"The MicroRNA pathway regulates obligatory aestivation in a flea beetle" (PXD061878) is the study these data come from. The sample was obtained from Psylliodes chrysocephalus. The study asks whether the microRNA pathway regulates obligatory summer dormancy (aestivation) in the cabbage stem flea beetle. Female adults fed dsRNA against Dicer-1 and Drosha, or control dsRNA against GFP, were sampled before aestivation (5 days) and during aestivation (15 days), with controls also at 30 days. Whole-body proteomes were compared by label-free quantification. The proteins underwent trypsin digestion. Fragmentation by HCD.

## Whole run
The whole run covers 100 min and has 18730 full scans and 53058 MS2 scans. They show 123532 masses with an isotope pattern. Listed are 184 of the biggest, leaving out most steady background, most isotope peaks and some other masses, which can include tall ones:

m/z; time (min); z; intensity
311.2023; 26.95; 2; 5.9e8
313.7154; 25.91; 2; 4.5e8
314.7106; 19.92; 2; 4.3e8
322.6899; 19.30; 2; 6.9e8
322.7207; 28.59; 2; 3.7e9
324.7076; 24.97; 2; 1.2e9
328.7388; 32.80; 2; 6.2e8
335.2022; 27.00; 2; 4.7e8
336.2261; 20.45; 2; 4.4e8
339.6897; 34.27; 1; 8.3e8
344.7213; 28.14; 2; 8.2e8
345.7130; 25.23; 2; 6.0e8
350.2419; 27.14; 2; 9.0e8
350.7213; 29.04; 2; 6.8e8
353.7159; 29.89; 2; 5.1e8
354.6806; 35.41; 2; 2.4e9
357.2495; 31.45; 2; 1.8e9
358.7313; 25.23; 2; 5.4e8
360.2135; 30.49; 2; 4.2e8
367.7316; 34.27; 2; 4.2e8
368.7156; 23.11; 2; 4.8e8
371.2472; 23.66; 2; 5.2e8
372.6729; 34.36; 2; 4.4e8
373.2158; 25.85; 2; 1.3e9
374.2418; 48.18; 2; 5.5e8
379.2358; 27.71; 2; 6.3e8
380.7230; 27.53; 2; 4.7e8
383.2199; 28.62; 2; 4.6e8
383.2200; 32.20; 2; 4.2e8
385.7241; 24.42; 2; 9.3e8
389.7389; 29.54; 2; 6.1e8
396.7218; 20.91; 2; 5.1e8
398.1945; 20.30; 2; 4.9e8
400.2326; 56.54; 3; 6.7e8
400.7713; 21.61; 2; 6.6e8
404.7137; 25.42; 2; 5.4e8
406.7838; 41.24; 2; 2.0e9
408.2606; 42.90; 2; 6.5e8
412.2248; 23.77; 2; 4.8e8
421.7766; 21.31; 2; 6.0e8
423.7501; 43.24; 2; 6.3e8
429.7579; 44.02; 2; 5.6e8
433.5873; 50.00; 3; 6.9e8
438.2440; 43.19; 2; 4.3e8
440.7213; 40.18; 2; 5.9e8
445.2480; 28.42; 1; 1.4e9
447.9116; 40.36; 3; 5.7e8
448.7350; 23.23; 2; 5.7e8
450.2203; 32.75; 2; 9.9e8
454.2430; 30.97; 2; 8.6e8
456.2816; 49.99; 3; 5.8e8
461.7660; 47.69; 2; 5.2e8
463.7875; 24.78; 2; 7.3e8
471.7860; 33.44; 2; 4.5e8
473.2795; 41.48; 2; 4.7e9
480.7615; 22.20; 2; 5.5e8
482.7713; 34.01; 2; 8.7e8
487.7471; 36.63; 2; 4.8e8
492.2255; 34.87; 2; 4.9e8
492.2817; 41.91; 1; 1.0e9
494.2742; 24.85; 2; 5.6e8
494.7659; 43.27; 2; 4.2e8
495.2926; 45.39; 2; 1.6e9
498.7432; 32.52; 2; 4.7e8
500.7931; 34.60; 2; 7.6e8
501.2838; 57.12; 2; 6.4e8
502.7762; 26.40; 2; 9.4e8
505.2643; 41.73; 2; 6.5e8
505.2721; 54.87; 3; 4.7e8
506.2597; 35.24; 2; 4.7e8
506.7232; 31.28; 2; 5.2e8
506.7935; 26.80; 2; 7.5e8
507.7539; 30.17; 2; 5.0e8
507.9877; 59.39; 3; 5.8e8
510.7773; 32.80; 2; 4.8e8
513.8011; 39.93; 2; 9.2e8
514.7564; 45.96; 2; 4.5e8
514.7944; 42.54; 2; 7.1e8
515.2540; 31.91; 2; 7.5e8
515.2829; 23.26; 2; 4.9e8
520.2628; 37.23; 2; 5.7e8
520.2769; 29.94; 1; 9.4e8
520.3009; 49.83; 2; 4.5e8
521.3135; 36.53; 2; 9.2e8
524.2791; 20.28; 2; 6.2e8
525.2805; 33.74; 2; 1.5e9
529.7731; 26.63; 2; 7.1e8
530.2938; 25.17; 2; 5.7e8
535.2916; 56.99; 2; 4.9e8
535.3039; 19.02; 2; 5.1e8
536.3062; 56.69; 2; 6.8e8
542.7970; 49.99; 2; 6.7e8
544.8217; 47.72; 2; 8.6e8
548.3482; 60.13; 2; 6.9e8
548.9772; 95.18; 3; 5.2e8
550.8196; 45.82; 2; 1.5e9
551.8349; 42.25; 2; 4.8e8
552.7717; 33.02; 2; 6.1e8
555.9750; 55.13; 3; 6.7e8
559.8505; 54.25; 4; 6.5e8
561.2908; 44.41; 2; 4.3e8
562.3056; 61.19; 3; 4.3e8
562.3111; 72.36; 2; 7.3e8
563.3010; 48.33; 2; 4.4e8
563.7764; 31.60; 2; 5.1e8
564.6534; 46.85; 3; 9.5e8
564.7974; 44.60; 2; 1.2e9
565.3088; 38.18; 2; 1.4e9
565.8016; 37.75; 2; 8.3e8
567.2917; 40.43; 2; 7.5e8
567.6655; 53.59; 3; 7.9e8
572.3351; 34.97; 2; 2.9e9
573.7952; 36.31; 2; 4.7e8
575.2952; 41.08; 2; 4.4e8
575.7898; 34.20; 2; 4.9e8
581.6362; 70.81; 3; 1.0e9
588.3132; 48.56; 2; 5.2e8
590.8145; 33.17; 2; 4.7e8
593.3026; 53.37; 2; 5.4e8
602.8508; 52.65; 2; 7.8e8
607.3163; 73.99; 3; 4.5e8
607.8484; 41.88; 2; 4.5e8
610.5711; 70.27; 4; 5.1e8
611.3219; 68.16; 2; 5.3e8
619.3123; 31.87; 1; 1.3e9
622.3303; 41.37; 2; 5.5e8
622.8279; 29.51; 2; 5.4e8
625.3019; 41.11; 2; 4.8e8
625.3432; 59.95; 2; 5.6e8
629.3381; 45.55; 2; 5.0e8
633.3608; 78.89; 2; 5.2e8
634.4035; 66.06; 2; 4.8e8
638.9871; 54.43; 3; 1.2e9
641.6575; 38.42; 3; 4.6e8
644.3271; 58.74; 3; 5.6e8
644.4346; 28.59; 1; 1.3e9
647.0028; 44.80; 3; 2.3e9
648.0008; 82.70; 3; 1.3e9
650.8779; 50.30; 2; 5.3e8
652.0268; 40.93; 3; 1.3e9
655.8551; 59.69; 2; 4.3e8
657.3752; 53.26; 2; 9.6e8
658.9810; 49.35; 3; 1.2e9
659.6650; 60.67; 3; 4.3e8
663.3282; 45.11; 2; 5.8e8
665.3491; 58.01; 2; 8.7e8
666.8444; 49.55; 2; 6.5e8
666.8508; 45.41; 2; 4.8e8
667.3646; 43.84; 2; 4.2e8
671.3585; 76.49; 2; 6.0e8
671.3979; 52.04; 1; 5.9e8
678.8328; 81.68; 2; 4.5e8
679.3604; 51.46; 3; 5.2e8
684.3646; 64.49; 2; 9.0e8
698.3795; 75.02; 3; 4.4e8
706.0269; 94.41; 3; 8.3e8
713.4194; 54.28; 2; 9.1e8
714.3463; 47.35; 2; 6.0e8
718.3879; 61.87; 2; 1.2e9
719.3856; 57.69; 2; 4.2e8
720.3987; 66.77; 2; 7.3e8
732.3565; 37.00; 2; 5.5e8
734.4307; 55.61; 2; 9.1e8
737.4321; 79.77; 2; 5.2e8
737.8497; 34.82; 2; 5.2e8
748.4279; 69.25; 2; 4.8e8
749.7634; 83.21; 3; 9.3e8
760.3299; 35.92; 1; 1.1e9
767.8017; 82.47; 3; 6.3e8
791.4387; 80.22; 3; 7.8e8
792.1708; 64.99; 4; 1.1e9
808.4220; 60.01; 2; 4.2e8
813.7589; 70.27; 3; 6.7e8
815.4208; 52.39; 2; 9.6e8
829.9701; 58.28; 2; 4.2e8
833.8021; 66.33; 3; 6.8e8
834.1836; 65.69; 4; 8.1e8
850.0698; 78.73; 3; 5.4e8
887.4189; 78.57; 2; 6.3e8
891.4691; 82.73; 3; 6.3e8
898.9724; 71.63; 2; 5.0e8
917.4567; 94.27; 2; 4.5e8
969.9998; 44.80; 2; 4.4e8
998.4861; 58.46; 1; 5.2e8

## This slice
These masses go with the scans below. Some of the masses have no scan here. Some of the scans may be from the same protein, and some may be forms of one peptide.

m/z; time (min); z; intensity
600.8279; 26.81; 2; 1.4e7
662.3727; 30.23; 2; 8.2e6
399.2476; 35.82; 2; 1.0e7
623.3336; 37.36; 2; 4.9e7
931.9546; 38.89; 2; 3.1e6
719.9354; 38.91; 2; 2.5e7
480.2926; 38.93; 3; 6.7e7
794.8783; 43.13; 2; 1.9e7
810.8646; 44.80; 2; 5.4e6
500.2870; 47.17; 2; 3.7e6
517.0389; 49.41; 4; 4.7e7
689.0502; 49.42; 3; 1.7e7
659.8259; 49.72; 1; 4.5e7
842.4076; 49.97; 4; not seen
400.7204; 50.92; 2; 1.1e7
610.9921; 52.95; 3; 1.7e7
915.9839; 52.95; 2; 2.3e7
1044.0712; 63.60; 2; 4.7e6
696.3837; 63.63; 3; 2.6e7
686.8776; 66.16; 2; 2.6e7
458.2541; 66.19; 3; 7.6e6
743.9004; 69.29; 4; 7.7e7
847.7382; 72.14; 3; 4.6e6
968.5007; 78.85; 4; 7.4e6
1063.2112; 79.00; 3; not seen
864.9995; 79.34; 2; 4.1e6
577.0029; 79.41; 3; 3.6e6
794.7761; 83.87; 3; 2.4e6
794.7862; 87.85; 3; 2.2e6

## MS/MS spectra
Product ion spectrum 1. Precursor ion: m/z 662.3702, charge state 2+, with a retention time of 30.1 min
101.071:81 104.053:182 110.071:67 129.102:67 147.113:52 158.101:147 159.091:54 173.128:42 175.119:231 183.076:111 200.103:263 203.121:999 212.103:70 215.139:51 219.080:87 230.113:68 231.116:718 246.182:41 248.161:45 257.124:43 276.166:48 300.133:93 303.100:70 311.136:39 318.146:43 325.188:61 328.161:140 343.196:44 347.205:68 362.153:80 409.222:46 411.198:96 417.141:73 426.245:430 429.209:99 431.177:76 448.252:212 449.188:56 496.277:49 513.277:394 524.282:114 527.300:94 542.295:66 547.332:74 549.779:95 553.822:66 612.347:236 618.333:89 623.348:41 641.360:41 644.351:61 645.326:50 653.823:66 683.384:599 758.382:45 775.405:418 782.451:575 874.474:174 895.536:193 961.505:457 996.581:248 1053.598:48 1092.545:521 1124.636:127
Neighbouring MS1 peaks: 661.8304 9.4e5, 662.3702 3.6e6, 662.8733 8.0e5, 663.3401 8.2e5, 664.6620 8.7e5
Rank 1: AQQTLVAVSPPGR
Estimated confidence: high
Could also be: n/a
From: NADH-ubiquinone oxidoreductase 75 kDa subunit, mitochondrial (PSYICH_LOCUS8781, A0A9P0D0V9)
Interpreted peaks: imm Q (101.071), y1+ (175.119), b2-NH3+ (183.076), b2+ (200.103), int. QT-H2O (212.103), int. TL (215.139), int. QT (230.113), int. QQ (257.124), b3-NH3+ (311.136), int. QTL-H2O (325.188), b3+ (328.161), int. QTL (343.196), y4-NH3+ (409.222), b4-H2O+ (411.198), y4+ (426.245), b4+ (429.209), y5+ (513.277), b5-H2O+ (524.282), b5+ (542.295), y11-H2O++ (553.822), y6+ (612.347), b6-H2O+ (623.348), b6+ (641.360), y7+ (683.384), y8+ (782.451), y9+ (895.536), y10+ (996.581), y11+ (1124.636)
Likely also present: MVMSVNNVTATR, charge 2, m/z 661.83; its peaks: b2+ (231.116), y2+ (276.166), y3+ (347.205), y4+ (448.252), b4+ (449.188), y7+ (775.405), y8+ (874.474), y9+ (961.505), y10+ (1092.545)

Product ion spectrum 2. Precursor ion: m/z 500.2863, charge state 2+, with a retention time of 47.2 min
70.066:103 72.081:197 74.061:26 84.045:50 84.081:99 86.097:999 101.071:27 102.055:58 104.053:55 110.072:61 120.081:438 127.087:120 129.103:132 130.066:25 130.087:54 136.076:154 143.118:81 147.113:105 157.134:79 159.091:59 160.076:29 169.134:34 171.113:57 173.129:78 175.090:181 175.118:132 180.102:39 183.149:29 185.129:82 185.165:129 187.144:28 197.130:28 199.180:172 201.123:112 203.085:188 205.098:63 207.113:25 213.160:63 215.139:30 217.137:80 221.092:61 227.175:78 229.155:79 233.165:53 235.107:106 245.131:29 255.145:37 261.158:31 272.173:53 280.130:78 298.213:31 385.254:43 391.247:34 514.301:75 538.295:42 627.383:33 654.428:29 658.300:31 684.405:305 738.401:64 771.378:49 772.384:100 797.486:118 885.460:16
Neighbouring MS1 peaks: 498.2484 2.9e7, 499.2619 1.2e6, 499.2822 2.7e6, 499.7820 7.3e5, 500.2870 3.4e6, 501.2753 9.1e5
Rank 1: AMIGIEIPR
Estimated confidence: high
Could also be: n/a
From: NADH-ubiquinone oxidoreductase 75 kDa subunit, mitochondrial (PSYICH_LOCUS8781, A0A9P0D0V9)
Interpreted peaks: imm P (70.066), imm E-H2O (84.045), imm L/I (86.097), imm E (102.055), imm M (104.053), a2+ (175.090), y1+ (175.118), b2+ (203.085), y2-NH3+ (255.145), y2+ (272.173), y3+ (385.254), y4+ (514.301), y5+ (627.383), y6+ (684.405), y7+ (797.486)

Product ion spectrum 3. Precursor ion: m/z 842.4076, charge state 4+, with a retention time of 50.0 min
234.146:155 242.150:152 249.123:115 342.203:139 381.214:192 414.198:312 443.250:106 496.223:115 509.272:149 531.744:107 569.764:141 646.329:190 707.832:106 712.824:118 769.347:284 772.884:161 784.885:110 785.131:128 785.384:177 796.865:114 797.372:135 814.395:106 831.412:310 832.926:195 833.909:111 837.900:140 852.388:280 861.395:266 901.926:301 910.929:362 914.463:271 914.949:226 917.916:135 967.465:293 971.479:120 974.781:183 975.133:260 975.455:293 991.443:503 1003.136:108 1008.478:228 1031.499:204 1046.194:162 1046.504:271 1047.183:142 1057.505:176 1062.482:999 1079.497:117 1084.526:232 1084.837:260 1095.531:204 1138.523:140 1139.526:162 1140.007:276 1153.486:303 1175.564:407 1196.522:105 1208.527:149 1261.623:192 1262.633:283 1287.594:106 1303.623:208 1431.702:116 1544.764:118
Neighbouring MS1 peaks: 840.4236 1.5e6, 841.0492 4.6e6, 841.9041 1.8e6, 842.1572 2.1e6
Rank 1: IDLTYEHEHLGDNPSVLQQIAC[Carbamidomethyl]GQHQFSK as its M+2 isotope
Estimated confidence: high
Could also be: n/a
From: NADH-ubiquinone oxidoreductase 75 kDa subunit, mitochondrial (PSYICH_LOCUS8781, A0A9P0D0V9)
Interpreted peaks: y2+ (234.146), int. LQ (242.150), b3+ (342.203), y3+ (381.214), b4+ (443.250), y8++ (496.223), y4+ (509.272), y9++ (531.744), b9++ (569.764), y5+ (646.329), y12-NH3++ (707.832), b13++ (769.347), y13++ (772.884), y7-NH3+ (814.395), y7+ (831.412), b15-H2O++ (852.388), b15++ (861.395), b16-H2O++ (901.926), b16++ (910.929), y16++ (914.463), b17++ (967.465), y17++ (971.479), y25+++ (974.781), y8+ (991.443), y26+++ (1008.478), b18++ (1031.499), y19++ (1057.505), y9+ (1062.482), y28+++ (1084.526), b19++ (1095.531), b9+ (1138.523), b9+ isotope (1139.526), y10+ (1175.564), b23-NH3++ (1287.594), y11+ (1303.623), y12+ (1431.702), y13+ (1544.764)

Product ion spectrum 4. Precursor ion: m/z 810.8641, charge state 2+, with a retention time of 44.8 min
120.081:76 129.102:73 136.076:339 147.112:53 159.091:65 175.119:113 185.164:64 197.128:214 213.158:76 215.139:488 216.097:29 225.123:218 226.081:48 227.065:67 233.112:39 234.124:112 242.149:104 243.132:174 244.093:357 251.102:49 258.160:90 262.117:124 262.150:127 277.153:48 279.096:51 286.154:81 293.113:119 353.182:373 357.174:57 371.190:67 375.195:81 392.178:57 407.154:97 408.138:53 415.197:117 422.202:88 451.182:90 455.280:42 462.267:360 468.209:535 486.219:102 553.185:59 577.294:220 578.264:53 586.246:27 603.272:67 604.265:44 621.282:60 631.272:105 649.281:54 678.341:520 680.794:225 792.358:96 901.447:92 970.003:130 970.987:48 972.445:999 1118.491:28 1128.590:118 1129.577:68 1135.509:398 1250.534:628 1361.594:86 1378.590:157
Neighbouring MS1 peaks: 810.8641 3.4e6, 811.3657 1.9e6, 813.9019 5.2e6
Rank 1: ELQDYYMTDSISR
Estimated confidence: high
Could also be: n/a
From: NADH-ubiquinone oxidoreductase 75 kDa subunit, mitochondrial (PSYICH_LOCUS8781, A0A9P0D0V9)
Interpreted peaks: imm Y (136.076), y1+ (175.119), a2+ (215.139), int. QD-CO (216.097), b2-H2O+ (225.123), int. LQ (242.149), b2+ (243.132), int. QD (244.093), int. DY-CO (251.102), y2+ (262.150), int. DY (279.096), b3-H2O+ (353.182), int. LQD (357.174), b3+ (371.190), int. QDY (407.154), y4+ (462.267), b4-H2O+ (468.209), b4+ (486.219), y5+ (577.294), b5-H2O+ (631.272), b5+ (649.281), y6+ (678.341), y11-H2O++ (680.794), y7-NH3+ (792.358), y8+ (972.445), y9-NH3+ (1118.491), y9+ (1135.509), y10+ (1250.534), y11+ (1378.590)

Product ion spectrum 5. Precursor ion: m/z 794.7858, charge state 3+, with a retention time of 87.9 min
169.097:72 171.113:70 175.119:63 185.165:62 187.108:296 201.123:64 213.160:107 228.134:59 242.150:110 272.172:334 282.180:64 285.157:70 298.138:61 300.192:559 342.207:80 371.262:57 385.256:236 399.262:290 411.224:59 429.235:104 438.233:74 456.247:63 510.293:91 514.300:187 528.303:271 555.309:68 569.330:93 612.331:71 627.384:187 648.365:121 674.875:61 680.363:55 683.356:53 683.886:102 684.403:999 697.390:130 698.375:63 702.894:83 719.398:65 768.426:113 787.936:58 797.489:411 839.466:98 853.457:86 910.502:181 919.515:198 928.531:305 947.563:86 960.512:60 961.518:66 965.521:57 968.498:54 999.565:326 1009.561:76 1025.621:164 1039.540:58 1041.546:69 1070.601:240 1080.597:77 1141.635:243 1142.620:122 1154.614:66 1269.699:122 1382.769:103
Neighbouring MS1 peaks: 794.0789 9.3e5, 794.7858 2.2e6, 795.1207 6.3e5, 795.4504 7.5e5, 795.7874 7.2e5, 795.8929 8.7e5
Rank 1: SVLVEP[Oxidation]GTTVLQAAAMIGIEIPR as its M+1 isotope
Estimated confidence: fairly high
Could also be: n/a
From: NADH-ubiquinone oxidoreductase 75 kDa subunit, mitochondrial (PSYICH_LOCUS8781, A0A9P0D0V9)
Interpreted peaks: b2-H2O+ (169.097), int. IG (171.113), y1+ (175.119), int. VL-CO (185.165), b2+ (187.108), int. TV (201.123), int. VL (213.160), int. LQ (242.150), y2+ (272.172), b3-H2O+ (282.180), b3+ (300.192), y3+ (385.256), b4+ (399.262), b5-H2O+ (510.293), y4+ (514.300), b5+ (528.303), y5+ (627.384), b7-H2O+ (680.363), y6+ (684.403), b7+ (698.375), y7+ (797.489), y8+ (928.531), y9+ (999.565), y10+ (1070.601), y11+ (1141.635), y12+ (1269.699)

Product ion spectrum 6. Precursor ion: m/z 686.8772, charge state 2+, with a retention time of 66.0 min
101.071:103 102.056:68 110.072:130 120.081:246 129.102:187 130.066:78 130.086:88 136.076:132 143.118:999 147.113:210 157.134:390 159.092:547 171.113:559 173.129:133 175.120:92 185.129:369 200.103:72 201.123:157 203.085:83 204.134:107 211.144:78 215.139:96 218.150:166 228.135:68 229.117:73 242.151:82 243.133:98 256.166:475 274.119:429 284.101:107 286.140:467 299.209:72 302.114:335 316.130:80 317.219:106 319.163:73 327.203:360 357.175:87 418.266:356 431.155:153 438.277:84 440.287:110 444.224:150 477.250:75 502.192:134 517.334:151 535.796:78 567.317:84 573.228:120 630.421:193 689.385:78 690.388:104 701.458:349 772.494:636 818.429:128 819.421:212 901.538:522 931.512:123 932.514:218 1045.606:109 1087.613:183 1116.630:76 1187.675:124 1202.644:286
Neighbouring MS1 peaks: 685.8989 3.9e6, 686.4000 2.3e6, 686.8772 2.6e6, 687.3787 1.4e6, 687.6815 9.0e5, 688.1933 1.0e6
Rank 1: AVDWEAALVTVAK
Estimated confidence: high
Could also be: n/a
From: NADH-ubiquinone oxidoreductase 75 kDa subunit, mitochondrial (PSYICH_LOCUS8781, A0A9P0D0V9)
Interpreted peaks: imm E (102.056), y1-H2O+ (129.102), y1-NH3+ (130.086), a2+ (143.118), y1+ (147.113), int. AL-CO (157.134), imm W (159.092), b2+ (171.113), int. AL (185.129), y2-NH3+ (201.123), y2+ (218.150), int. AAL (256.166), int. DW-CO (274.119), b3+ (286.140), y3-H2O+ (299.209), int. DW (302.114), int. WE (316.130), y3+ (317.219), y4+ (418.266), int. DWE (431.155), int. DWEA (502.192), y5+ (517.334), y10-NH3++ (535.796), y6+ (630.421), y7+ (701.458), y8+ (772.494), y9+ (901.538), y10+ (1087.613), y11+ (1202.644)

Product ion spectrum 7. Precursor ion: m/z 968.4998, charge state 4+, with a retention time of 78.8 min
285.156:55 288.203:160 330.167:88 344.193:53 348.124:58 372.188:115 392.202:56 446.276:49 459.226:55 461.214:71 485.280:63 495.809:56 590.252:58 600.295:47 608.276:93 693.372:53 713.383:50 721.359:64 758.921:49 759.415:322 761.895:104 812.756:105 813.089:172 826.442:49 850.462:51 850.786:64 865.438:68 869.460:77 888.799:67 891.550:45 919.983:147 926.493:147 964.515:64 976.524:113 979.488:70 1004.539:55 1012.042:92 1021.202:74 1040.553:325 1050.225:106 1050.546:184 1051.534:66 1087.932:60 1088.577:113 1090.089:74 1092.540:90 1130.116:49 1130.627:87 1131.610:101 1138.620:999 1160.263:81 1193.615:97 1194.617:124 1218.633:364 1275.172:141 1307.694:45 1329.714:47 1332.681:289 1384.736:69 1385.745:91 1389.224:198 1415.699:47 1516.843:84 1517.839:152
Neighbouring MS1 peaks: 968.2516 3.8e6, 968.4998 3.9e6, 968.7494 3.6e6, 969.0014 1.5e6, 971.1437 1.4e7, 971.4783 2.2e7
Rank 1: LFMSELSGNIIDLC[Carbamidomethyl]PVGALTSKPYSFTARPWEIR as its M+2 isotope
Estimated confidence: high
Could also be: n/a
From: NADH-ubiquinone oxidoreductase 75 kDa subunit, mitochondrial (PSYICH_LOCUS8781, A0A9P0D0V9)
Interpreted peaks: int. GNI (285.156), y2+ (288.203), int. SEL (330.167), int. MSE (348.124), int. LSGN (372.188), b3+ (392.202), b5+ (608.276), b6+ (721.359), y20+++ (759.415), y12++ (761.895), y21+++ (812.756), y21+++ isotope (813.089), y22+++ (850.462), y14++ (869.460), y23+++ (888.799), y15++ (919.983), y24+++ (926.493), y16++ (976.524), y17++ (1012.042), y27+++ (1021.202), y18++ (1040.553), y28+++ (1050.225), y19++ (1090.089), b10+ (1092.540), y20-NH3++ (1130.116), y20-NH3++ isotope (1130.627), y20++ (1138.620), y21++ (1218.633), y22++ (1275.172), y23++ (1332.681), y24++ (1389.224)

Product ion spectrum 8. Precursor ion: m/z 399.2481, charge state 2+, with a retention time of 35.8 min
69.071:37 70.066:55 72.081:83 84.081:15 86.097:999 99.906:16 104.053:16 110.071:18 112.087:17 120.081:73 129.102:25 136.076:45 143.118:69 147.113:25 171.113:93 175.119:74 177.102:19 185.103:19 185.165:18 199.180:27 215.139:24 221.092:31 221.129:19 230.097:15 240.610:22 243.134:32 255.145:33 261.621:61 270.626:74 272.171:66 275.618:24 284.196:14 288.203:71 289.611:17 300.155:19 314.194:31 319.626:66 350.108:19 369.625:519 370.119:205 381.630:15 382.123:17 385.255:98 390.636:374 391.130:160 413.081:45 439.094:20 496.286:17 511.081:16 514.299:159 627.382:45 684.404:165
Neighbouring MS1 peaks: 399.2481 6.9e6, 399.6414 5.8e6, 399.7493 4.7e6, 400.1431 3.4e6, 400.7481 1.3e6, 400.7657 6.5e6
Relative to scan 2, the neutral mass is about 202.08 Da lighter. Recurring here: that scan's y1+, y2+, y3+, y4+, y5+ and y6+.
Rank 1: IGIEIPR
Estimated confidence: high
Could also be: n/a
From: NADH-ubiquinone oxidoreductase 75 kDa subunit, mitochondrial (PSYICH_LOCUS8781, A0A9P0D0V9)
Interpreted peaks: imm P (70.066), imm L/I (86.097), imm R-NH3 (112.087), a2+ (143.118), b2+ (171.113), y1+ (175.119), int. IE-CO (215.139), int. IE (243.134), y2-NH3+ (255.145), y2+ (272.171), b3+ (284.196), int. GIE (300.155), y5++ (314.194), y3+ (385.255), y4-H2O+ (496.286), y4+ (514.299), y5+ (627.382), y6+ (684.404)

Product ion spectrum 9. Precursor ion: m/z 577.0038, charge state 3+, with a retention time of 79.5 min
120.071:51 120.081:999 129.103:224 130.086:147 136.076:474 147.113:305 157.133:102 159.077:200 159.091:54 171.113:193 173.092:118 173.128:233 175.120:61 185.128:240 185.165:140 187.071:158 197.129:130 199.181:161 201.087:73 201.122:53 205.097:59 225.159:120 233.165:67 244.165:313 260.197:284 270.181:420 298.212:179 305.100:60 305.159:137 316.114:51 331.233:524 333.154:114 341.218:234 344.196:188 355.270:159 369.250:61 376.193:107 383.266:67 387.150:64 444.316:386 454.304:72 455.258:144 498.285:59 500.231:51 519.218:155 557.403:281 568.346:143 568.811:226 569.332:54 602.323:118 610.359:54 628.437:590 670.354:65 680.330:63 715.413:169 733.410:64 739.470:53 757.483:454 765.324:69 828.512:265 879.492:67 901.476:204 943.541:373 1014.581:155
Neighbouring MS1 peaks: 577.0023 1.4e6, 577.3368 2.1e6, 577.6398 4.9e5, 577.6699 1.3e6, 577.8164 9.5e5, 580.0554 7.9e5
Rank 1: IGVIAGGFADAEALIALK
Estimated confidence: high
Could also be: n/a
From: NADH-ubiquinone oxidoreductase 75 kDa subunit, mitochondrial (PSYICH_LOCUS8781, A0A9P0D0V9)
Interpreted peaks: imm F (120.081), y1-H2O+ (129.103), y1-NH3+ (130.086), y1+ (147.113), int. IA-CO (157.133), int. AD-CO (159.077), b2+ (171.113), int. AE-CO (173.092), int. IA (185.128), int. AD (187.071), int. AE (201.087), int. GF (205.097), y2+ (260.197), b3+ (270.181), int. ALI (298.212), int. DAE (316.114), y3+ (331.233), int. AGGF (333.154), int. GVIA (341.218), a4+ (355.270), int. ALIA (369.250), b4+ (383.266), int. ADAE (387.150), y4+ (444.316), b5+ (454.304), y5+ (557.403), b7+ (568.346), y6+ (628.437), b8+ (715.413), y7-H2O+ (739.470), y7+ (757.483), y8+ (828.512), b10+ (901.476), y9+ (943.541), y10+ (1014.581)

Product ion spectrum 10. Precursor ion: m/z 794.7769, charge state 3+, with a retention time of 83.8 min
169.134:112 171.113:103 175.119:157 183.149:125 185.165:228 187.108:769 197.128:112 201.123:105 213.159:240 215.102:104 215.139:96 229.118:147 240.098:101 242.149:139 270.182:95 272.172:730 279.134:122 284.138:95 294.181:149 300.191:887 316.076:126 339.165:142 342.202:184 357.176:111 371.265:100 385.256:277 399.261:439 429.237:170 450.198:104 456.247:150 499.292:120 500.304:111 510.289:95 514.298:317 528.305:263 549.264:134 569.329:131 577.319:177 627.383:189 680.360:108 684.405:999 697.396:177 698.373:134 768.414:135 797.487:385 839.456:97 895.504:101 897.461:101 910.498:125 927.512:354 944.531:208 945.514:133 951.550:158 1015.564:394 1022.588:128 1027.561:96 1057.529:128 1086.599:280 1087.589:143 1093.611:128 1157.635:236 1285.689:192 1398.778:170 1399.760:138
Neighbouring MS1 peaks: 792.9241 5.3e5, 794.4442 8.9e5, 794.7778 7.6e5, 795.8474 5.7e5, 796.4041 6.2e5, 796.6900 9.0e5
Rank 1: SVLVEPGTTVLQAAAM[Oxidation]IGIEIPR as its M+1 isotope
Estimated confidence: high
Could also be: n/a
From: NADH-ubiquinone oxidoreductase 75 kDa subunit, mitochondrial (PSYICH_LOCUS8781, A0A9P0D0V9)
Interpreted peaks: int. IG (171.113), y1+ (175.119), int. VL-CO (185.165), b2+ (187.108), int. TV (201.123), int. VL (213.159), int. VE (229.118), int. LQ (242.149), y2+ (272.172), b3+ (300.191), int. LVE (342.202), int. PGTT (357.176), a4+ (371.265), y3+ (385.256), b4+ (399.261), int. PGTTV (456.247), a5+ (500.304), b5-H2O+ (510.289), y4+ (514.298), b5+ (528.305), int. PGTTVL (569.329), y5+ (627.383), y6+ (684.405), y7+ (797.487), y18++ (927.512), y8+ (944.531), y9+ (1015.564), y10+ (1086.599), y11+ (1157.635), y12+ (1285.689), y13+ (1398.778)

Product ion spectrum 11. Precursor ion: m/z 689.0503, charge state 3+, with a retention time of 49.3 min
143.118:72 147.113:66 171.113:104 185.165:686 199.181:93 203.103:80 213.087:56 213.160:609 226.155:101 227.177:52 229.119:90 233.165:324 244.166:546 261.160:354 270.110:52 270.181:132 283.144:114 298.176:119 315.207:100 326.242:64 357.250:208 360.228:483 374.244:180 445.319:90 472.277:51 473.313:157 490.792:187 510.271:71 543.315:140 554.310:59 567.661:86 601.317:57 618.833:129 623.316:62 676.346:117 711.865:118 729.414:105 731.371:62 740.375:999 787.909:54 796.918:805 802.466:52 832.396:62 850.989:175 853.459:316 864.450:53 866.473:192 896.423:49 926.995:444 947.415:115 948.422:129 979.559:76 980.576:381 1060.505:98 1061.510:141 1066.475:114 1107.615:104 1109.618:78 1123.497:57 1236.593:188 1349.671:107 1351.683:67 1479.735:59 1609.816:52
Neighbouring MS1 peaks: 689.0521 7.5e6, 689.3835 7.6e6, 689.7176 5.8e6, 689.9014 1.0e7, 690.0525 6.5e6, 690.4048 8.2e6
Rank 1: VLFLLGADEGAIHKEDLPK
Estimated confidence: high
Could also be: n/a
From: NADH-ubiquinone oxidoreductase 75 kDa subunit, mitochondrial (PSYICH_LOCUS8781, A0A9P0D0V9)
Interpreted peaks: y1+ (147.113), a2+ (185.165), int. LL-CO (199.181), b2+ (213.160), y2-H2O+ (226.155), int. LL (227.177), int. DL (229.119), int. LF-CO (233.165), y2+ (244.166), int. LF (261.160), y3+ (357.250), b3+ (360.228), int. LFL (374.244), a4+ (445.319), y4+ (472.277), b4+ (473.313), y10++ (554.310), y5+ (601.317), y11++ (618.833), y12++ (676.346), y13++ (711.865), y6+ (729.414), y14-H2O++ (731.371), y14++ (740.375), y15-H2O++ (787.909), y15++ (796.918), y16++ (853.459), y7+ (866.473), y17++ (926.995), y8+ (979.559), y10+ (1107.615), y12+ (1351.683), y14+ (1479.735)
Likely also present: GIVEPLVQPALDK, charge 2, m/z 689.90; its peaks: b2+ (171.113), b3+ (270.181), y5+ (543.315), y9+ (980.576), y10+ (1109.618)

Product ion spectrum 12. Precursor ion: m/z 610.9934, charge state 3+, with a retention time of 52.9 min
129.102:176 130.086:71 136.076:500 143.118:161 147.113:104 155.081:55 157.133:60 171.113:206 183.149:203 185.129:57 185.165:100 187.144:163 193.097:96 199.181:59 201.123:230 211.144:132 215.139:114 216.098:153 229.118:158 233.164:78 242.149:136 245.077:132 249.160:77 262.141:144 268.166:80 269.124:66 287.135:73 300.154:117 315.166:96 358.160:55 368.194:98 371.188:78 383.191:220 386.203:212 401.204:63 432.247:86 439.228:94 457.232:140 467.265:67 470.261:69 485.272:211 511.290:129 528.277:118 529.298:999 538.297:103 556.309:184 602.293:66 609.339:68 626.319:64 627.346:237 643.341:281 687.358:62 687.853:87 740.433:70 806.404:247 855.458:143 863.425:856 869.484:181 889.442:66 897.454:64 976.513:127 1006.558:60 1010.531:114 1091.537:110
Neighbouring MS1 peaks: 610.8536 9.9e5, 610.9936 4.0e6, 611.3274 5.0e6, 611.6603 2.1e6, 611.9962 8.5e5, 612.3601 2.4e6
Rank 1: VASQVAALDIGYNPGIDK
Estimated confidence: high
Could also be: n/a
From: NADH-ubiquinone oxidoreductase 75 kDa subunit, mitochondrial (PSYICH_LOCUS8781, A0A9P0D0V9)
Interpreted peaks: y1-H2O+ (129.102), y1-NH3+ (130.086), imm Y (136.076), a2+ (143.118), y1+ (147.113), int. PG (155.081), int. AL-CO (157.133), b2+ (171.113), int. AL (185.129), int. LD-CO (201.123), int. SQ (216.098), int. LD (229.118), int. VAA (242.149), y2+ (262.141), int. PGI (268.166), int. NPG (269.124), int. ASQ (287.135), int. ALD (300.154), int. SQV (315.166), b4-H2O+ (368.194), int. PGID (383.191), b4+ (386.203), y4+ (432.247), b5-H2O+ (467.265), b5+ (485.272), y5-H2O+ (511.290), y5+ (529.298), b6-H2O+ (538.297), b6+ (556.309), b7-H2O+ (609.339), y6-NH3+ (626.319), b7+ (627.346), y6+ (643.341), b8+ (740.433), y7+ (806.404), b9+ (855.458), y8+ (863.425), y9+ (976.513), y10+ (1091.537)

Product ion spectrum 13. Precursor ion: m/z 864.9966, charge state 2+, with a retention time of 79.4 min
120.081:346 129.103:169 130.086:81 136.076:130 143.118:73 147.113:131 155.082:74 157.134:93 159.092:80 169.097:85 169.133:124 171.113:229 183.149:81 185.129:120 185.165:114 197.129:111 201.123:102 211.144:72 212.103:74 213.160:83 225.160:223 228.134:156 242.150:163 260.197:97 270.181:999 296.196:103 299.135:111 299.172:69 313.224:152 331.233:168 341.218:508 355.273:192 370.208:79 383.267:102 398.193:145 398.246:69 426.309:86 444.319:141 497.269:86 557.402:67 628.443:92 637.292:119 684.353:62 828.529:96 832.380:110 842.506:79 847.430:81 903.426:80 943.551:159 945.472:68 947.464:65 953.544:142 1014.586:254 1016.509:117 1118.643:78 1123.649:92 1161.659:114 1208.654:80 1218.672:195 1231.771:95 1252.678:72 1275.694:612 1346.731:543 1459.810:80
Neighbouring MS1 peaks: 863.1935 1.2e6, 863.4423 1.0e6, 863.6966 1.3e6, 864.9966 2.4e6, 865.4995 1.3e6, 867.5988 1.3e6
Same neutral mass as scan 9, in a different charge state and at about the same time. Recurring here: that scan's y2+, y3+, y4+, y5+, y6+, y8+, y9+ and y10+.
Rank 1: IGVIAGGFADAEALIALK
Estimated confidence: high
Could also be: n/a
From: NADH-ubiquinone oxidoreductase 75 kDa subunit, mitochondrial (PSYICH_LOCUS8781, A0A9P0D0V9)
Interpreted peaks: imm F (120.081), y1-H2O+ (129.103), y1-NH3+ (130.086), a2+ (143.118), y1+ (147.113), int. IA-CO (157.134), b2+ (171.113), int. IA (185.129), int. VI-CO (185.165), int. VI (213.160), int. IAG (242.150), y2+ (260.197), b3+ (270.181), int. IAGG (299.172), y3-H2O+ (313.224), y3+ (331.233), int. GVIA (341.218), a4+ (355.273), b4+ (383.267), y4-H2O+ (426.309), y4+ (444.319), y5+ (557.402), y6+ (628.443), y8+ (828.529), y9+ (943.551), y10+ (1014.586), y11+ (1161.659), y12+ (1218.672), y13+ (1275.694), y14+ (1346.731), y15+ (1459.810)

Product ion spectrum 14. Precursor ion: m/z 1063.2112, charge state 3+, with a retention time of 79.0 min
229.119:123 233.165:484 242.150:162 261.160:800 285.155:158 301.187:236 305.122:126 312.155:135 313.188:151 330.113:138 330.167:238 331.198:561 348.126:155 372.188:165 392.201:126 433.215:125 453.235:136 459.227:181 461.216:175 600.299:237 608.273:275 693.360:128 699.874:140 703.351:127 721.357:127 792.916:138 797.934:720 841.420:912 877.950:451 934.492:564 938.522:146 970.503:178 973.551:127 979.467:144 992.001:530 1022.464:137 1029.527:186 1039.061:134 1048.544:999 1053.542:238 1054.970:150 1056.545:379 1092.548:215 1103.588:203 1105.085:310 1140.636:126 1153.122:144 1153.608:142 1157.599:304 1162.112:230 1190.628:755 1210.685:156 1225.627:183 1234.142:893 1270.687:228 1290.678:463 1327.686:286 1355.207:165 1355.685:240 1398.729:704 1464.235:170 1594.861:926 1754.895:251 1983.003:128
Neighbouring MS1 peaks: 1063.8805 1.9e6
Rank 1: LFMSELSGNIIDLC[Carbamidomethyl]PVGALTSKPYSFTAR
Estimated confidence: high
Could also be: n/a
From: NADH-ubiquinone oxidoreductase 75 kDa subunit, mitochondrial (PSYICH_LOCUS8781, A0A9P0D0V9)
Interpreted peaks: int. ID (229.119), a2+ (233.165), int. GAL (242.150), b2+ (261.160), int. GNI (285.155), int. SEL-H2O (312.155), int. SKP (313.188), int. MSE-H2O (330.113), int. SEL (330.167), int. MSE (348.126), int. LSGN (372.188), b3+ (392.201), b4-H2O+ (461.216), b5+ (608.273), a6+ (693.360), y13++ (699.874), b6-H2O+ (703.351), b6+ (721.357), y15++ (797.934), y7+ (841.420), y16++ (877.950), y17++ (934.492), b9+ (979.467), y18++ (992.001), y19++ (1048.544), y9+ (1056.545), b10+ (1092.548), y20++ (1105.085), y21-NH3++ (1153.608), y10+ (1157.599), y21++ (1162.112), y22++ (1190.628), y23-NH3++ (1225.627), y23++ (1234.142), y11+ (1270.687), y24++ (1290.678), y25++ (1355.207), y13+ (1398.729), y27++ (1464.235), y15+ (1594.861), y16+ (1754.895), y18+ (1983.003)

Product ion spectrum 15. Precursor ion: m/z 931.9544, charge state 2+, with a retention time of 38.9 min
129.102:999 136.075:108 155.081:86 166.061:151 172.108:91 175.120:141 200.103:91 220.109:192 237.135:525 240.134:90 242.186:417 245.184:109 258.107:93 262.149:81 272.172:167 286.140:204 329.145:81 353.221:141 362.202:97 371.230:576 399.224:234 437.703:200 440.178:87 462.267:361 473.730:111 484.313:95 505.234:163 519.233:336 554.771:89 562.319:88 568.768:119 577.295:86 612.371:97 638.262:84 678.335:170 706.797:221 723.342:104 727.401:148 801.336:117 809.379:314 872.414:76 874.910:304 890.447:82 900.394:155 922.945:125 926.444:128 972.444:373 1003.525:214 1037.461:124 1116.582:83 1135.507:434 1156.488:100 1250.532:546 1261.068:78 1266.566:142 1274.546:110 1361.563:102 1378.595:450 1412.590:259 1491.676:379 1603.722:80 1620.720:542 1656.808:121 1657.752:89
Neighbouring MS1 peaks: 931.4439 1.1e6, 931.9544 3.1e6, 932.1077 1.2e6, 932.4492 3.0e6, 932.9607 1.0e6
Rank 1: IKELQDYYMTDSISR as its M+1 isotope
Estimated confidence: high
Could also be: n/a
From: NADH-ubiquinone oxidoreductase 75 kDa subunit, mitochondrial (PSYICH_LOCUS8781, A0A9P0D0V9)
Interpreted peaks: imm Y (136.075), y1+ (175.120), b2+ (242.186), y2+ (262.149), b3-H2O+ (353.221), b3+ (371.230), y4+ (462.267), b4+ (484.313), y5+ (577.295), b5+ (612.371), y6+ (678.335), b6+ (727.401), y7+ (809.379), y14++ (874.910), precursor-NH3++ (922.945), y8+ (972.444), y9+ (1135.507), y10+ (1250.532), y11-NH3+ (1361.563), y11+ (1378.595), y12+ (1491.676), y13+ (1620.720)

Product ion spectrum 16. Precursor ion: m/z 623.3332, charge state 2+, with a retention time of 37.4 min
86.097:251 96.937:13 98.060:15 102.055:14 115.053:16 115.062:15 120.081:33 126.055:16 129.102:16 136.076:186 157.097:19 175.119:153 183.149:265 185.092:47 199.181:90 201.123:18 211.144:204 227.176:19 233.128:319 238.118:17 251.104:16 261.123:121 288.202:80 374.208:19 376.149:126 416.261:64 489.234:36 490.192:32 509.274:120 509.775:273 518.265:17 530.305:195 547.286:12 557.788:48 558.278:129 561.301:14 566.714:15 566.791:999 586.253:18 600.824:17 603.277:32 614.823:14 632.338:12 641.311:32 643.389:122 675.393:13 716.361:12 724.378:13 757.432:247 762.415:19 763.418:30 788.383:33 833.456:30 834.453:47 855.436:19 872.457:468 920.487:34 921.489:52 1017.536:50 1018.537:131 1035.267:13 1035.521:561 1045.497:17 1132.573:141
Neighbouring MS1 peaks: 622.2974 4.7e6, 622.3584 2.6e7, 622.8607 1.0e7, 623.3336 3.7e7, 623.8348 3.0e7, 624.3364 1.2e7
Rank 1: LPYDNLNQIR
Estimated confidence: high
Could also be: n/a
From: NADH-ubiquinone oxidoreductase 75 kDa subunit, mitochondrial (PSYICH_LOCUS8781, A0A9P0D0V9)
Interpreted peaks: imm L/I (86.097), imm Y (136.076), y1+ (175.119), a2+ (183.149), b2+ (211.144), int. PY-CO (233.128), int. PY (261.123), y2+ (288.202), b3+ (374.208), int. PYD (376.149), y3+ (416.261), b4+ (489.234), int. PYDN (490.192), y8++ (518.265), y4+ (530.305), y9-H2O++ (557.788), y9-NH3++ (558.278), y9++ (566.791), b5-NH3+ (586.253), b5+ (603.277), precursor-NH3++ (614.823), y5+ (643.389), b6+ (716.361), y6+ (757.432), y7-NH3+ (855.436), y7+ (872.457), y8+ (1035.521), y9+ (1132.573)

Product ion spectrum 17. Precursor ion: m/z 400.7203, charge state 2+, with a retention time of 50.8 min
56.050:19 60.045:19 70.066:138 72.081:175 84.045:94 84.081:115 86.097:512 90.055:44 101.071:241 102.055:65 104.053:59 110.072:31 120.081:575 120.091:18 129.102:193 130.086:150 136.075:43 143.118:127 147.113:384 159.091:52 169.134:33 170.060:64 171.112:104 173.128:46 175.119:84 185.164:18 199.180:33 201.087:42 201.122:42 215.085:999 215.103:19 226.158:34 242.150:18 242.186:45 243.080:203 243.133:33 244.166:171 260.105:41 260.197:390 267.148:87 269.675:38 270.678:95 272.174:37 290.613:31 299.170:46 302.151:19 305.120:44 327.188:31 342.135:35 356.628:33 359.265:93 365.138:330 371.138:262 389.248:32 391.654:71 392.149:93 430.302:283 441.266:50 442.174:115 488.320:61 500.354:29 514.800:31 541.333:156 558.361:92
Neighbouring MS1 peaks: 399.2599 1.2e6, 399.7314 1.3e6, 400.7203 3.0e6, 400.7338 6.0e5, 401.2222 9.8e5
Rank 1: C[Pyro-carbamidomethyl]VQAVLK
Estimated confidence: medium
Could also be: n/a
From: NADH-ubiquinone oxidoreductase 75 kDa subunit, mitochondrial (PSYICH_LOCUS8781, A0A9P0D0V9), if the peptide is right
Interpreted peaks: imm V (72.081), imm Q-NH3 (84.045), imm K-NH3 (84.081), imm L/I (86.097), imm Q (101.071), y1-H2O+ (129.102), y1-NH3+ (130.086), int. AV-CO (143.118), y1+ (147.113), int. AV (171.112), a2+ (215.085), y2-H2O+ (242.186), b2+ (243.080), y2+ (260.197), int. VQA (299.170), y3+ (359.265), b3+ (371.138), y4+ (430.302), b4+ (442.174), y5-NH3+ (541.333), y5+ (558.361)

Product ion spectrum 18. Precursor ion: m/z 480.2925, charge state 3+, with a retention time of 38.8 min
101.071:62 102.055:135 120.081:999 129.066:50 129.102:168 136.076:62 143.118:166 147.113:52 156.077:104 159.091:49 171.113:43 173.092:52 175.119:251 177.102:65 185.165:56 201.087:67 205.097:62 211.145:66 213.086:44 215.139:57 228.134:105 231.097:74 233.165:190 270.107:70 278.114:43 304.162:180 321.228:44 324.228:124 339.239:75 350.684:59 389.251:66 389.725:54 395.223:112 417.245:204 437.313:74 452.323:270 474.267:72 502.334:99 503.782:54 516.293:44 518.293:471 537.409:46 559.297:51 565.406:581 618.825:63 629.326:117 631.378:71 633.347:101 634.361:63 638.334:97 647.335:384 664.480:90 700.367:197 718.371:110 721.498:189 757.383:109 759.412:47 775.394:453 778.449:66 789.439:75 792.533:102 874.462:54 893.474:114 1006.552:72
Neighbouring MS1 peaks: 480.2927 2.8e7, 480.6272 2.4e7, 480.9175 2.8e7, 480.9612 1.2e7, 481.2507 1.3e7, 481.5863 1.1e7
Rank 1: KPLIIVGAETLER
Estimated confidence: high
Could also be: n/a
From: NADH-ubiquinone oxidoreductase 75 kDa subunit, mitochondrial (PSYICH_LOCUS8781, A0A9P0D0V9)
Interpreted peaks: int. GA-CO (101.071), imm E (102.055), int. GA (129.066), int. AE-CO (173.092), y1+ (175.119), int. AE (201.087), int. PL (211.145), int. ET-H2O (213.086), int. TL (215.139), int. VGA (228.134), int. ET (231.097), y2+ (304.162), b3-H2O+ (321.228), b6-NH3++ (324.228), b3+ (339.239), y6-H2O++ (350.684), y3+ (417.245), int. PLII (437.313), b4+ (452.323), y4+ (518.293), a5+ (537.409), b5+ (565.406), y5-H2O+ (629.326), y5+ (647.335), b6+ (664.480), y6-H2O+ (700.367), y6+ (718.371), b7+ (721.498), y7-H2O+ (757.383), y7+ (775.394), b8+ (792.533), y8+ (874.462)
Likely also present: FGTELDFEINKK, charge 3, m/z 480.92; its peaks: y1+ (147.113), b2+ (205.097), y3+ (389.251), y4+ (502.334), y5+ (631.378), y6+ (778.449), y7+ (893.474), y8+ (1006.552)

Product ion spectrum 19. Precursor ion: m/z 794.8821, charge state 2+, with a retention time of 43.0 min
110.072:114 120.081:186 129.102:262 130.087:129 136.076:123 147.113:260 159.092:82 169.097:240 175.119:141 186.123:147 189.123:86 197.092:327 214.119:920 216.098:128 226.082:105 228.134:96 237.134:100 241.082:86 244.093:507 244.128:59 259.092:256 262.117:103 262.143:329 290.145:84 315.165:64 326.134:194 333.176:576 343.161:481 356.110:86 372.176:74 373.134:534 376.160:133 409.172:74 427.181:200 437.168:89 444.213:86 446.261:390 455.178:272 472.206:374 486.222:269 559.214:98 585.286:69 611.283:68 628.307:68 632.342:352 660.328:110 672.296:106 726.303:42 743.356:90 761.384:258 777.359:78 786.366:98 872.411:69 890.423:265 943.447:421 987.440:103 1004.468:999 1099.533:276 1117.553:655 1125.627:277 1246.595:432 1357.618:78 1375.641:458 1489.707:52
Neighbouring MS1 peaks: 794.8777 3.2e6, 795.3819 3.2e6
Rank 1: VNEEINEEWLADK
Estimated confidence: high
Could also be: n/a
From: NADH-ubiquinone oxidoreductase 75 kDa subunit, mitochondrial (PSYICH_LOCUS8781, A0A9P0D0V9)
Interpreted peaks: y1-H2O+ (129.102), y1-NH3+ (130.087), y1+ (147.113), imm W (159.092), a2+ (186.123), b2-NH3+ (197.092), b2+ (214.119), int. NE-CO (216.098), int. NE-H2O (226.082), int. IN (228.134), int. EE-H2O (241.082), int. NE (244.093), y2-H2O+ (244.128), int. EE (259.092), y2+ (262.143), a3+ (315.165), b3-NH3+ (326.134), y3+ (333.176), b3+ (343.161), int. EEI (372.176), int. NEE (373.134), y4+ (446.261), b4-NH3+ (455.178), b4+ (472.206), int. NEEI (486.222), int. NEEW (559.214), b5+ (585.286), y5+ (632.342), y6+ (761.384), precursor-NH3++ (786.366), y7-H2O+ (872.411), y7+ (890.423), y8-NH3+ (987.440), y8+ (1004.468), y9-H2O+ (1099.533), y9+ (1117.553), y10+ (1246.595), y11-H2O+ (1357.618), y11+ (1375.641)

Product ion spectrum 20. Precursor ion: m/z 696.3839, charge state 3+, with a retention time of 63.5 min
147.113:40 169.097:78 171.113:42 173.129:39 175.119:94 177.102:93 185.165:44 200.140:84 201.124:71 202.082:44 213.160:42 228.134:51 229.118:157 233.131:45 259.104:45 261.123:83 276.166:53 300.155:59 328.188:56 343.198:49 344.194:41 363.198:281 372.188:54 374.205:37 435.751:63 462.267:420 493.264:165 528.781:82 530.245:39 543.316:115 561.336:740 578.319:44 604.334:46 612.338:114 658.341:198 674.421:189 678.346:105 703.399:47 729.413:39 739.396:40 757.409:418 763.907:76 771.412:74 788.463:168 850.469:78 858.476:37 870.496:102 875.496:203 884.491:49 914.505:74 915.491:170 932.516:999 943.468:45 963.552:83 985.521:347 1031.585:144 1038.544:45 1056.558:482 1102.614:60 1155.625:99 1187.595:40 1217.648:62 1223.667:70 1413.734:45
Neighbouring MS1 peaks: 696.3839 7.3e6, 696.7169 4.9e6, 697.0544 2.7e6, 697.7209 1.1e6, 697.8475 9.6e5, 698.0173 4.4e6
Rank 1: KVDSIDVLDAVGSNIVVSTR
Estimated confidence: high
Could also be: n/a
From: NADH-ubiquinone oxidoreductase 75 kDa subunit, mitochondrial (PSYICH_LOCUS8781, A0A9P0D0V9)
Interpreted peaks: int. AV (171.113), int. SI-CO (173.129), y1+ (175.119), int. VL-CO (185.165), int. NI-CO (200.140), int. SI (201.124), int. SN (202.082), int. VL (213.160), int. NI (228.134), int. ID (229.118), int. GSN (259.104), y2+ (276.166), int. LDA (300.155), int. IDV (328.188), b3+ (343.198), y3+ (363.198), int. GSNI (372.188), b8++ (435.751), y4+ (462.267), b9++ (493.264), b10++ (528.781), b5+ (543.316), y5+ (561.336), b11++ (578.319), b6+ (658.341), y6+ (674.421), a7+ (729.413), b7-H2O+ (739.396), b7+ (757.409), b15++ (763.907), y7+ (788.463), y8-NH3+ (858.476), b8+ (870.496), y8+ (875.496), y9-H2O+ (914.505), y9-NH3+ (915.491), y9+ (932.516), b9+ (985.521), y10+ (1031.585), b10-H2O+ (1038.544), b10+ (1056.558), y11+ (1102.614), b11+ (1155.625), y12+ (1217.648), b14+ (1413.734)

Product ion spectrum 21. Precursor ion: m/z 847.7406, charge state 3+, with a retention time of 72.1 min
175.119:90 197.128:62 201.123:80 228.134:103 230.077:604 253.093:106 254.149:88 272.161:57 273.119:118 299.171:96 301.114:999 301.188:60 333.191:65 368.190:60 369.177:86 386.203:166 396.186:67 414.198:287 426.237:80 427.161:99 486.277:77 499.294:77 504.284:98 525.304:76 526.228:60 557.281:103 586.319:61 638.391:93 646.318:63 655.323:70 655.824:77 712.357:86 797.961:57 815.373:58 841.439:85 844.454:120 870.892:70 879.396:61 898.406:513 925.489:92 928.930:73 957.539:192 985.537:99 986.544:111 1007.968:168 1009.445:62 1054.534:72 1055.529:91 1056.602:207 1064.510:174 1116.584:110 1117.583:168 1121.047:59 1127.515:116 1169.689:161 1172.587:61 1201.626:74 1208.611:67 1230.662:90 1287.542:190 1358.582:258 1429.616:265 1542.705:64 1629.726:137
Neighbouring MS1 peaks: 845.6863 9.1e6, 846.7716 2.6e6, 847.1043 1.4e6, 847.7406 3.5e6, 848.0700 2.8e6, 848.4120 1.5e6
Rank 1: DGGAILSAVQSLAAC[Carbamidomethyl]TQPEDSHWK
Estimated confidence: high
Could also be: n/a
From: NADH-ubiquinone oxidoreductase 75 kDa subunit, mitochondrial (PSYICH_LOCUS8781, A0A9P0D0V9)
Interpreted peaks: int. LS (201.123), int. VQ (228.134), b3+ (230.077), int. LSA-H2O (254.149), int. LSA (272.161), a4+ (273.119), int. AVQ (299.171), b4+ (301.114), y2+ (333.191), a5+ (386.203), b5-H2O+ (396.186), b5+ (414.198), y4+ (557.281), y14++ (815.373), y15-NH3++ (870.892), y15++ (879.396), y7+ (898.406), y16++ (928.930), y18++ (1007.968), y8-NH3+ (1009.445), y19++ (1064.510), y20++ (1121.047), y9+ (1127.515), y10+ (1287.542), y11+ (1358.582), y12+ (1429.616), y13+ (1542.705), y14+ (1629.726)

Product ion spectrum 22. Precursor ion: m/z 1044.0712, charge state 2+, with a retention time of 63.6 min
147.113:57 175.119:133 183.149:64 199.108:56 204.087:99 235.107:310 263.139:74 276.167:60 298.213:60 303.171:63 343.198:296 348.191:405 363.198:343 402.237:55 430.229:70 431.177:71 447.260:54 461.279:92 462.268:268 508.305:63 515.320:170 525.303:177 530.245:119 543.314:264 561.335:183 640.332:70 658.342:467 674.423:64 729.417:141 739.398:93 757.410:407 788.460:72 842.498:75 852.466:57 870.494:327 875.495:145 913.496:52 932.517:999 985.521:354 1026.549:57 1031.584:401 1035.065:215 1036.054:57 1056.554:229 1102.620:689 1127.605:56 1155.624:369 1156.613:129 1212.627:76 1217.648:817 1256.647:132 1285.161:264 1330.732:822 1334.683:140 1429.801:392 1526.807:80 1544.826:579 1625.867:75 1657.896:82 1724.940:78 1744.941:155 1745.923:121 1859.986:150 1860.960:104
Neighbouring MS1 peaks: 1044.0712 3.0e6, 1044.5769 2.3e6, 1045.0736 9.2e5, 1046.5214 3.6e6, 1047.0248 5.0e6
Same neutral mass as scan 20, at another charge and at about the same time. The peaks in common include scan 20's y5+, y6+, y7+, y8+, y9+, y10+, y11+ and y12+.
Rank 1: KVDSIDVLDAVGSNIVVSTR
Estimated confidence: high
Could also be: n/a
From: NADH-ubiquinone oxidoreductase 75 kDa subunit, mitochondrial (PSYICH_LOCUS8781, A0A9P0D0V9)
Interpreted peaks: y1+ (175.119), y2+ (276.167), b3+ (343.198), y3+ (363.198), a4+ (402.237), b4+ (430.229), int. DSID (431.177), y4+ (462.268), a5+ (515.320), b5-H2O+ (525.303), b5+ (543.314), y5+ (561.335), b6-H2O+ (640.332), b6+ (658.342), y6+ (674.423), a7+ (729.417), b7-H2O+ (739.398), b7+ (757.410), y7+ (788.460), a8+ (842.498), b8+ (870.494), y8+ (875.495), y9+ (932.517), b9+ (985.521), y10+ (1031.584), precursor-H2O++ (1035.065), b10+ (1056.554), y11+ (1102.620), b11+ (1155.624), y12+ (1217.648), y13+ (1330.732), y14+ (1429.801), b15+ (1526.807), y15+ (1544.826), b16+ (1625.867), b17+ (1724.940), y17+ (1744.941), y18+ (1859.986)

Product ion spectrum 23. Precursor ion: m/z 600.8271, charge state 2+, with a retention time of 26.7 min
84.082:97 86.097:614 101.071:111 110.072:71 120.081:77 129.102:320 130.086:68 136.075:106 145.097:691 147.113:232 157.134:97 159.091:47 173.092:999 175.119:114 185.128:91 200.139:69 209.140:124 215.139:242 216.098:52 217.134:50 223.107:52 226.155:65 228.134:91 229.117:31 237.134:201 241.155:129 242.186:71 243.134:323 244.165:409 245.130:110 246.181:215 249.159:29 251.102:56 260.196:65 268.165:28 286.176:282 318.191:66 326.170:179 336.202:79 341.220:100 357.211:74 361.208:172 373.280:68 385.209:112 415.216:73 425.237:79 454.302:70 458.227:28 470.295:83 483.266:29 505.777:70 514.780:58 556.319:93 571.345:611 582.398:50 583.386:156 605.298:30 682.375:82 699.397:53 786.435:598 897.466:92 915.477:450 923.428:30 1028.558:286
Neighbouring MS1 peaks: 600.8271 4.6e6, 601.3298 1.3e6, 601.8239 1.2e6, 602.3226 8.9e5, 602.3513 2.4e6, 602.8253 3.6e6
Rank 1: TALESQPIDVK
Estimated confidence: high
Could also be: n/a
From: NADH-ubiquinone oxidoreductase 75 kDa subunit, mitochondrial (PSYICH_LOCUS8781, A0A9P0D0V9)
Interpreted peaks: imm K-NH3 (84.082), imm L/I (86.097), imm Q (101.071), y1-H2O+ (129.102), y1-NH3+ (130.086), a2+ (145.097), y1+ (147.113), int. AL-CO (157.134), b2+ (173.092), int. AL (185.128), int. LE-CO (215.139), int. SQ (216.098), int. ID (229.117), int. LE (243.134), y2+ (246.181), b3-H2O+ (268.165), b3+ (286.176), int. PID (326.170), y3+ (361.208), y7-NH3++ (385.209), b4+ (415.216), int. PIDV (425.237), int. LESQ (458.227), y9-H2O++ (505.777), y9++ (514.780), y5+ (571.345), y6-NH3+ (682.375), y6+ (699.397), y7+ (786.435), y8-H2O+ (897.466), y8+ (915.477), y9+ (1028.558)

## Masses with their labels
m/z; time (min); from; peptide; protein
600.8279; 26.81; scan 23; TALESQPIDVK; NADH-ubiquinone oxidoreductase 75 kDa subunit, mitochondrial (A0A9P0D0V9)
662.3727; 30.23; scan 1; AQQTLVAVSPPGR; NADH-ubiquinone oxidoreductase 75 kDa subunit, mitochondrial (A0A9P0D0V9)
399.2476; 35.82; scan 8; IGIEIPR; NADH-ubiquinone oxidoreductase 75 kDa subunit, mitochondrial (A0A9P0D0V9)
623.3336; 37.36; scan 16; LPYDNLNQIR; NADH-ubiquinone oxidoreductase 75 kDa subunit, mitochondrial (A0A9P0D0V9)
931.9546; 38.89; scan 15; IKELQDYYMTDSISR as its M+1 isotope; NADH-ubiquinone oxidoreductase 75 kDa subunit, mitochondrial (A0A9P0D0V9)
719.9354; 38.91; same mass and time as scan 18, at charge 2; KPLIIVGAETLER; NADH-ubiquinone oxidoreductase 75 kDa subunit, mitochondrial (A0A9P0D0V9)
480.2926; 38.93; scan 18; KPLIIVGAETLER; NADH-ubiquinone oxidoreductase 75 kDa subunit, mitochondrial (A0A9P0D0V9)
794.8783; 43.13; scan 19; VNEEINEEWLADK; NADH-ubiquinone oxidoreductase 75 kDa subunit, mitochondrial (A0A9P0D0V9)
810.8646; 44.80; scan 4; ELQDYYMTDSISR; NADH-ubiquinone oxidoreductase 75 kDa subunit, mitochondrial (A0A9P0D0V9)
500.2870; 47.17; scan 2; AMIGIEIPR; NADH-ubiquinone oxidoreductase 75 kDa subunit, mitochondrial (A0A9P0D0V9)
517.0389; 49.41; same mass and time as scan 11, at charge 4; VLFLLGADEGAIHKEDLPK; NADH-ubiquinone oxidoreductase 75 kDa subunit, mitochondrial (A0A9P0D0V9)
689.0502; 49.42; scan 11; VLFLLGADEGAIHKEDLPK; NADH-ubiquinone oxidoreductase 75 kDa subunit, mitochondrial (A0A9P0D0V9)
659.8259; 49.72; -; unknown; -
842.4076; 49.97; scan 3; IDLTYEHEHLGDNPSVLQQIAC[Carbamidomethyl]GQHQFSK as its M+2 isotope; NADH-ubiquinone oxidoreductase 75 kDa subunit, mitochondrial (A0A9P0D0V9)
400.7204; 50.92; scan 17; C[Pyro-carbamidomethyl]VQAVLK (uncertain); NADH-ubiquinone oxidoreductase 75 kDa subunit, mitochondrial (A0A9P0D0V9), if the peptide is right
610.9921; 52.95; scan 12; VASQVAALDIGYNPGIDK; NADH-ubiquinone oxidoreductase 75 kDa subunit, mitochondrial (A0A9P0D0V9)
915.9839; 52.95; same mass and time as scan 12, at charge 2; VASQVAALDIGYNPGIDK; NADH-ubiquinone oxidoreductase 75 kDa subunit, mitochondrial (A0A9P0D0V9)
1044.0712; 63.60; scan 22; KVDSIDVLDAVGSNIVVSTR; NADH-ubiquinone oxidoreductase 75 kDa subunit, mitochondrial (A0A9P0D0V9)
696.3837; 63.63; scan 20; KVDSIDVLDAVGSNIVVSTR; NADH-ubiquinone oxidoreductase 75 kDa subunit, mitochondrial (A0A9P0D0V9)
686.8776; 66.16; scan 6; AVDWEAALVTVAK; NADH-ubiquinone oxidoreductase 75 kDa subunit, mitochondrial (A0A9P0D0V9)
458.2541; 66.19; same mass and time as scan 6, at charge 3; AVDWEAALVTVAK; NADH-ubiquinone oxidoreductase 75 kDa subunit, mitochondrial (A0A9P0D0V9)
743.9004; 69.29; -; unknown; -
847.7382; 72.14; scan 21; DGGAILSAVQSLAAC[Carbamidomethyl]TQPEDSHWK; NADH-ubiquinone oxidoreductase 75 kDa subunit, mitochondrial (A0A9P0D0V9)
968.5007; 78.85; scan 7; LFMSELSGNIIDLC[Carbamidomethyl]PVGALTSKPYSFTARPWEIR as its M+2 isotope; NADH-ubiquinone oxidoreductase 75 kDa subunit, mitochondrial (A0A9P0D0V9)
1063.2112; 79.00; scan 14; LFMSELSGNIIDLC[Carbamidomethyl]PVGALTSKPYSFTAR; NADH-ubiquinone oxidoreductase 75 kDa subunit, mitochondrial (A0A9P0D0V9)
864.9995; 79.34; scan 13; IGVIAGGFADAEALIALK; NADH-ubiquinone oxidoreductase 75 kDa subunit, mitochondrial (A0A9P0D0V9)
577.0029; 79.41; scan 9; IGVIAGGFADAEALIALK; NADH-ubiquinone oxidoreductase 75 kDa subunit, mitochondrial (A0A9P0D0V9)
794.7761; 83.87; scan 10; SVLVEPGTTVLQAAAM[Oxidation]IGIEIPR as its M+1 isotope; NADH-ubiquinone oxidoreductase 75 kDa subunit, mitochondrial (A0A9P0D0V9)
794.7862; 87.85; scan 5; SVLVEP[Oxidation]GTTVLQAAAMIGIEIPR as its M+1 isotope; NADH-ubiquinone oxidoreductase 75 kDa subunit, mitochondrial (A0A9P0D0V9)

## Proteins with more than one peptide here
- Scans 1, 2, 3, 4, 5, 6, 7, 8, 9, 10, 11, 12, 13, 14, 15, 16, 18, 19, 20, 21, 22 and 23: 19 peptides of NADH-ubiquinone oxidoreductase 75 kDa subunit, mitochondrial (PSYICH_LOCUS8781, A0A9P0D0V9). These scans cover residues 45-67, 222-275, 286-298, 325-337, 346-363, 444-472, 479-491, 493-516, 524-541, 549-567, 608-620, 639-648 and 682-707 of its 729 residues. Scan 17 may belong here too.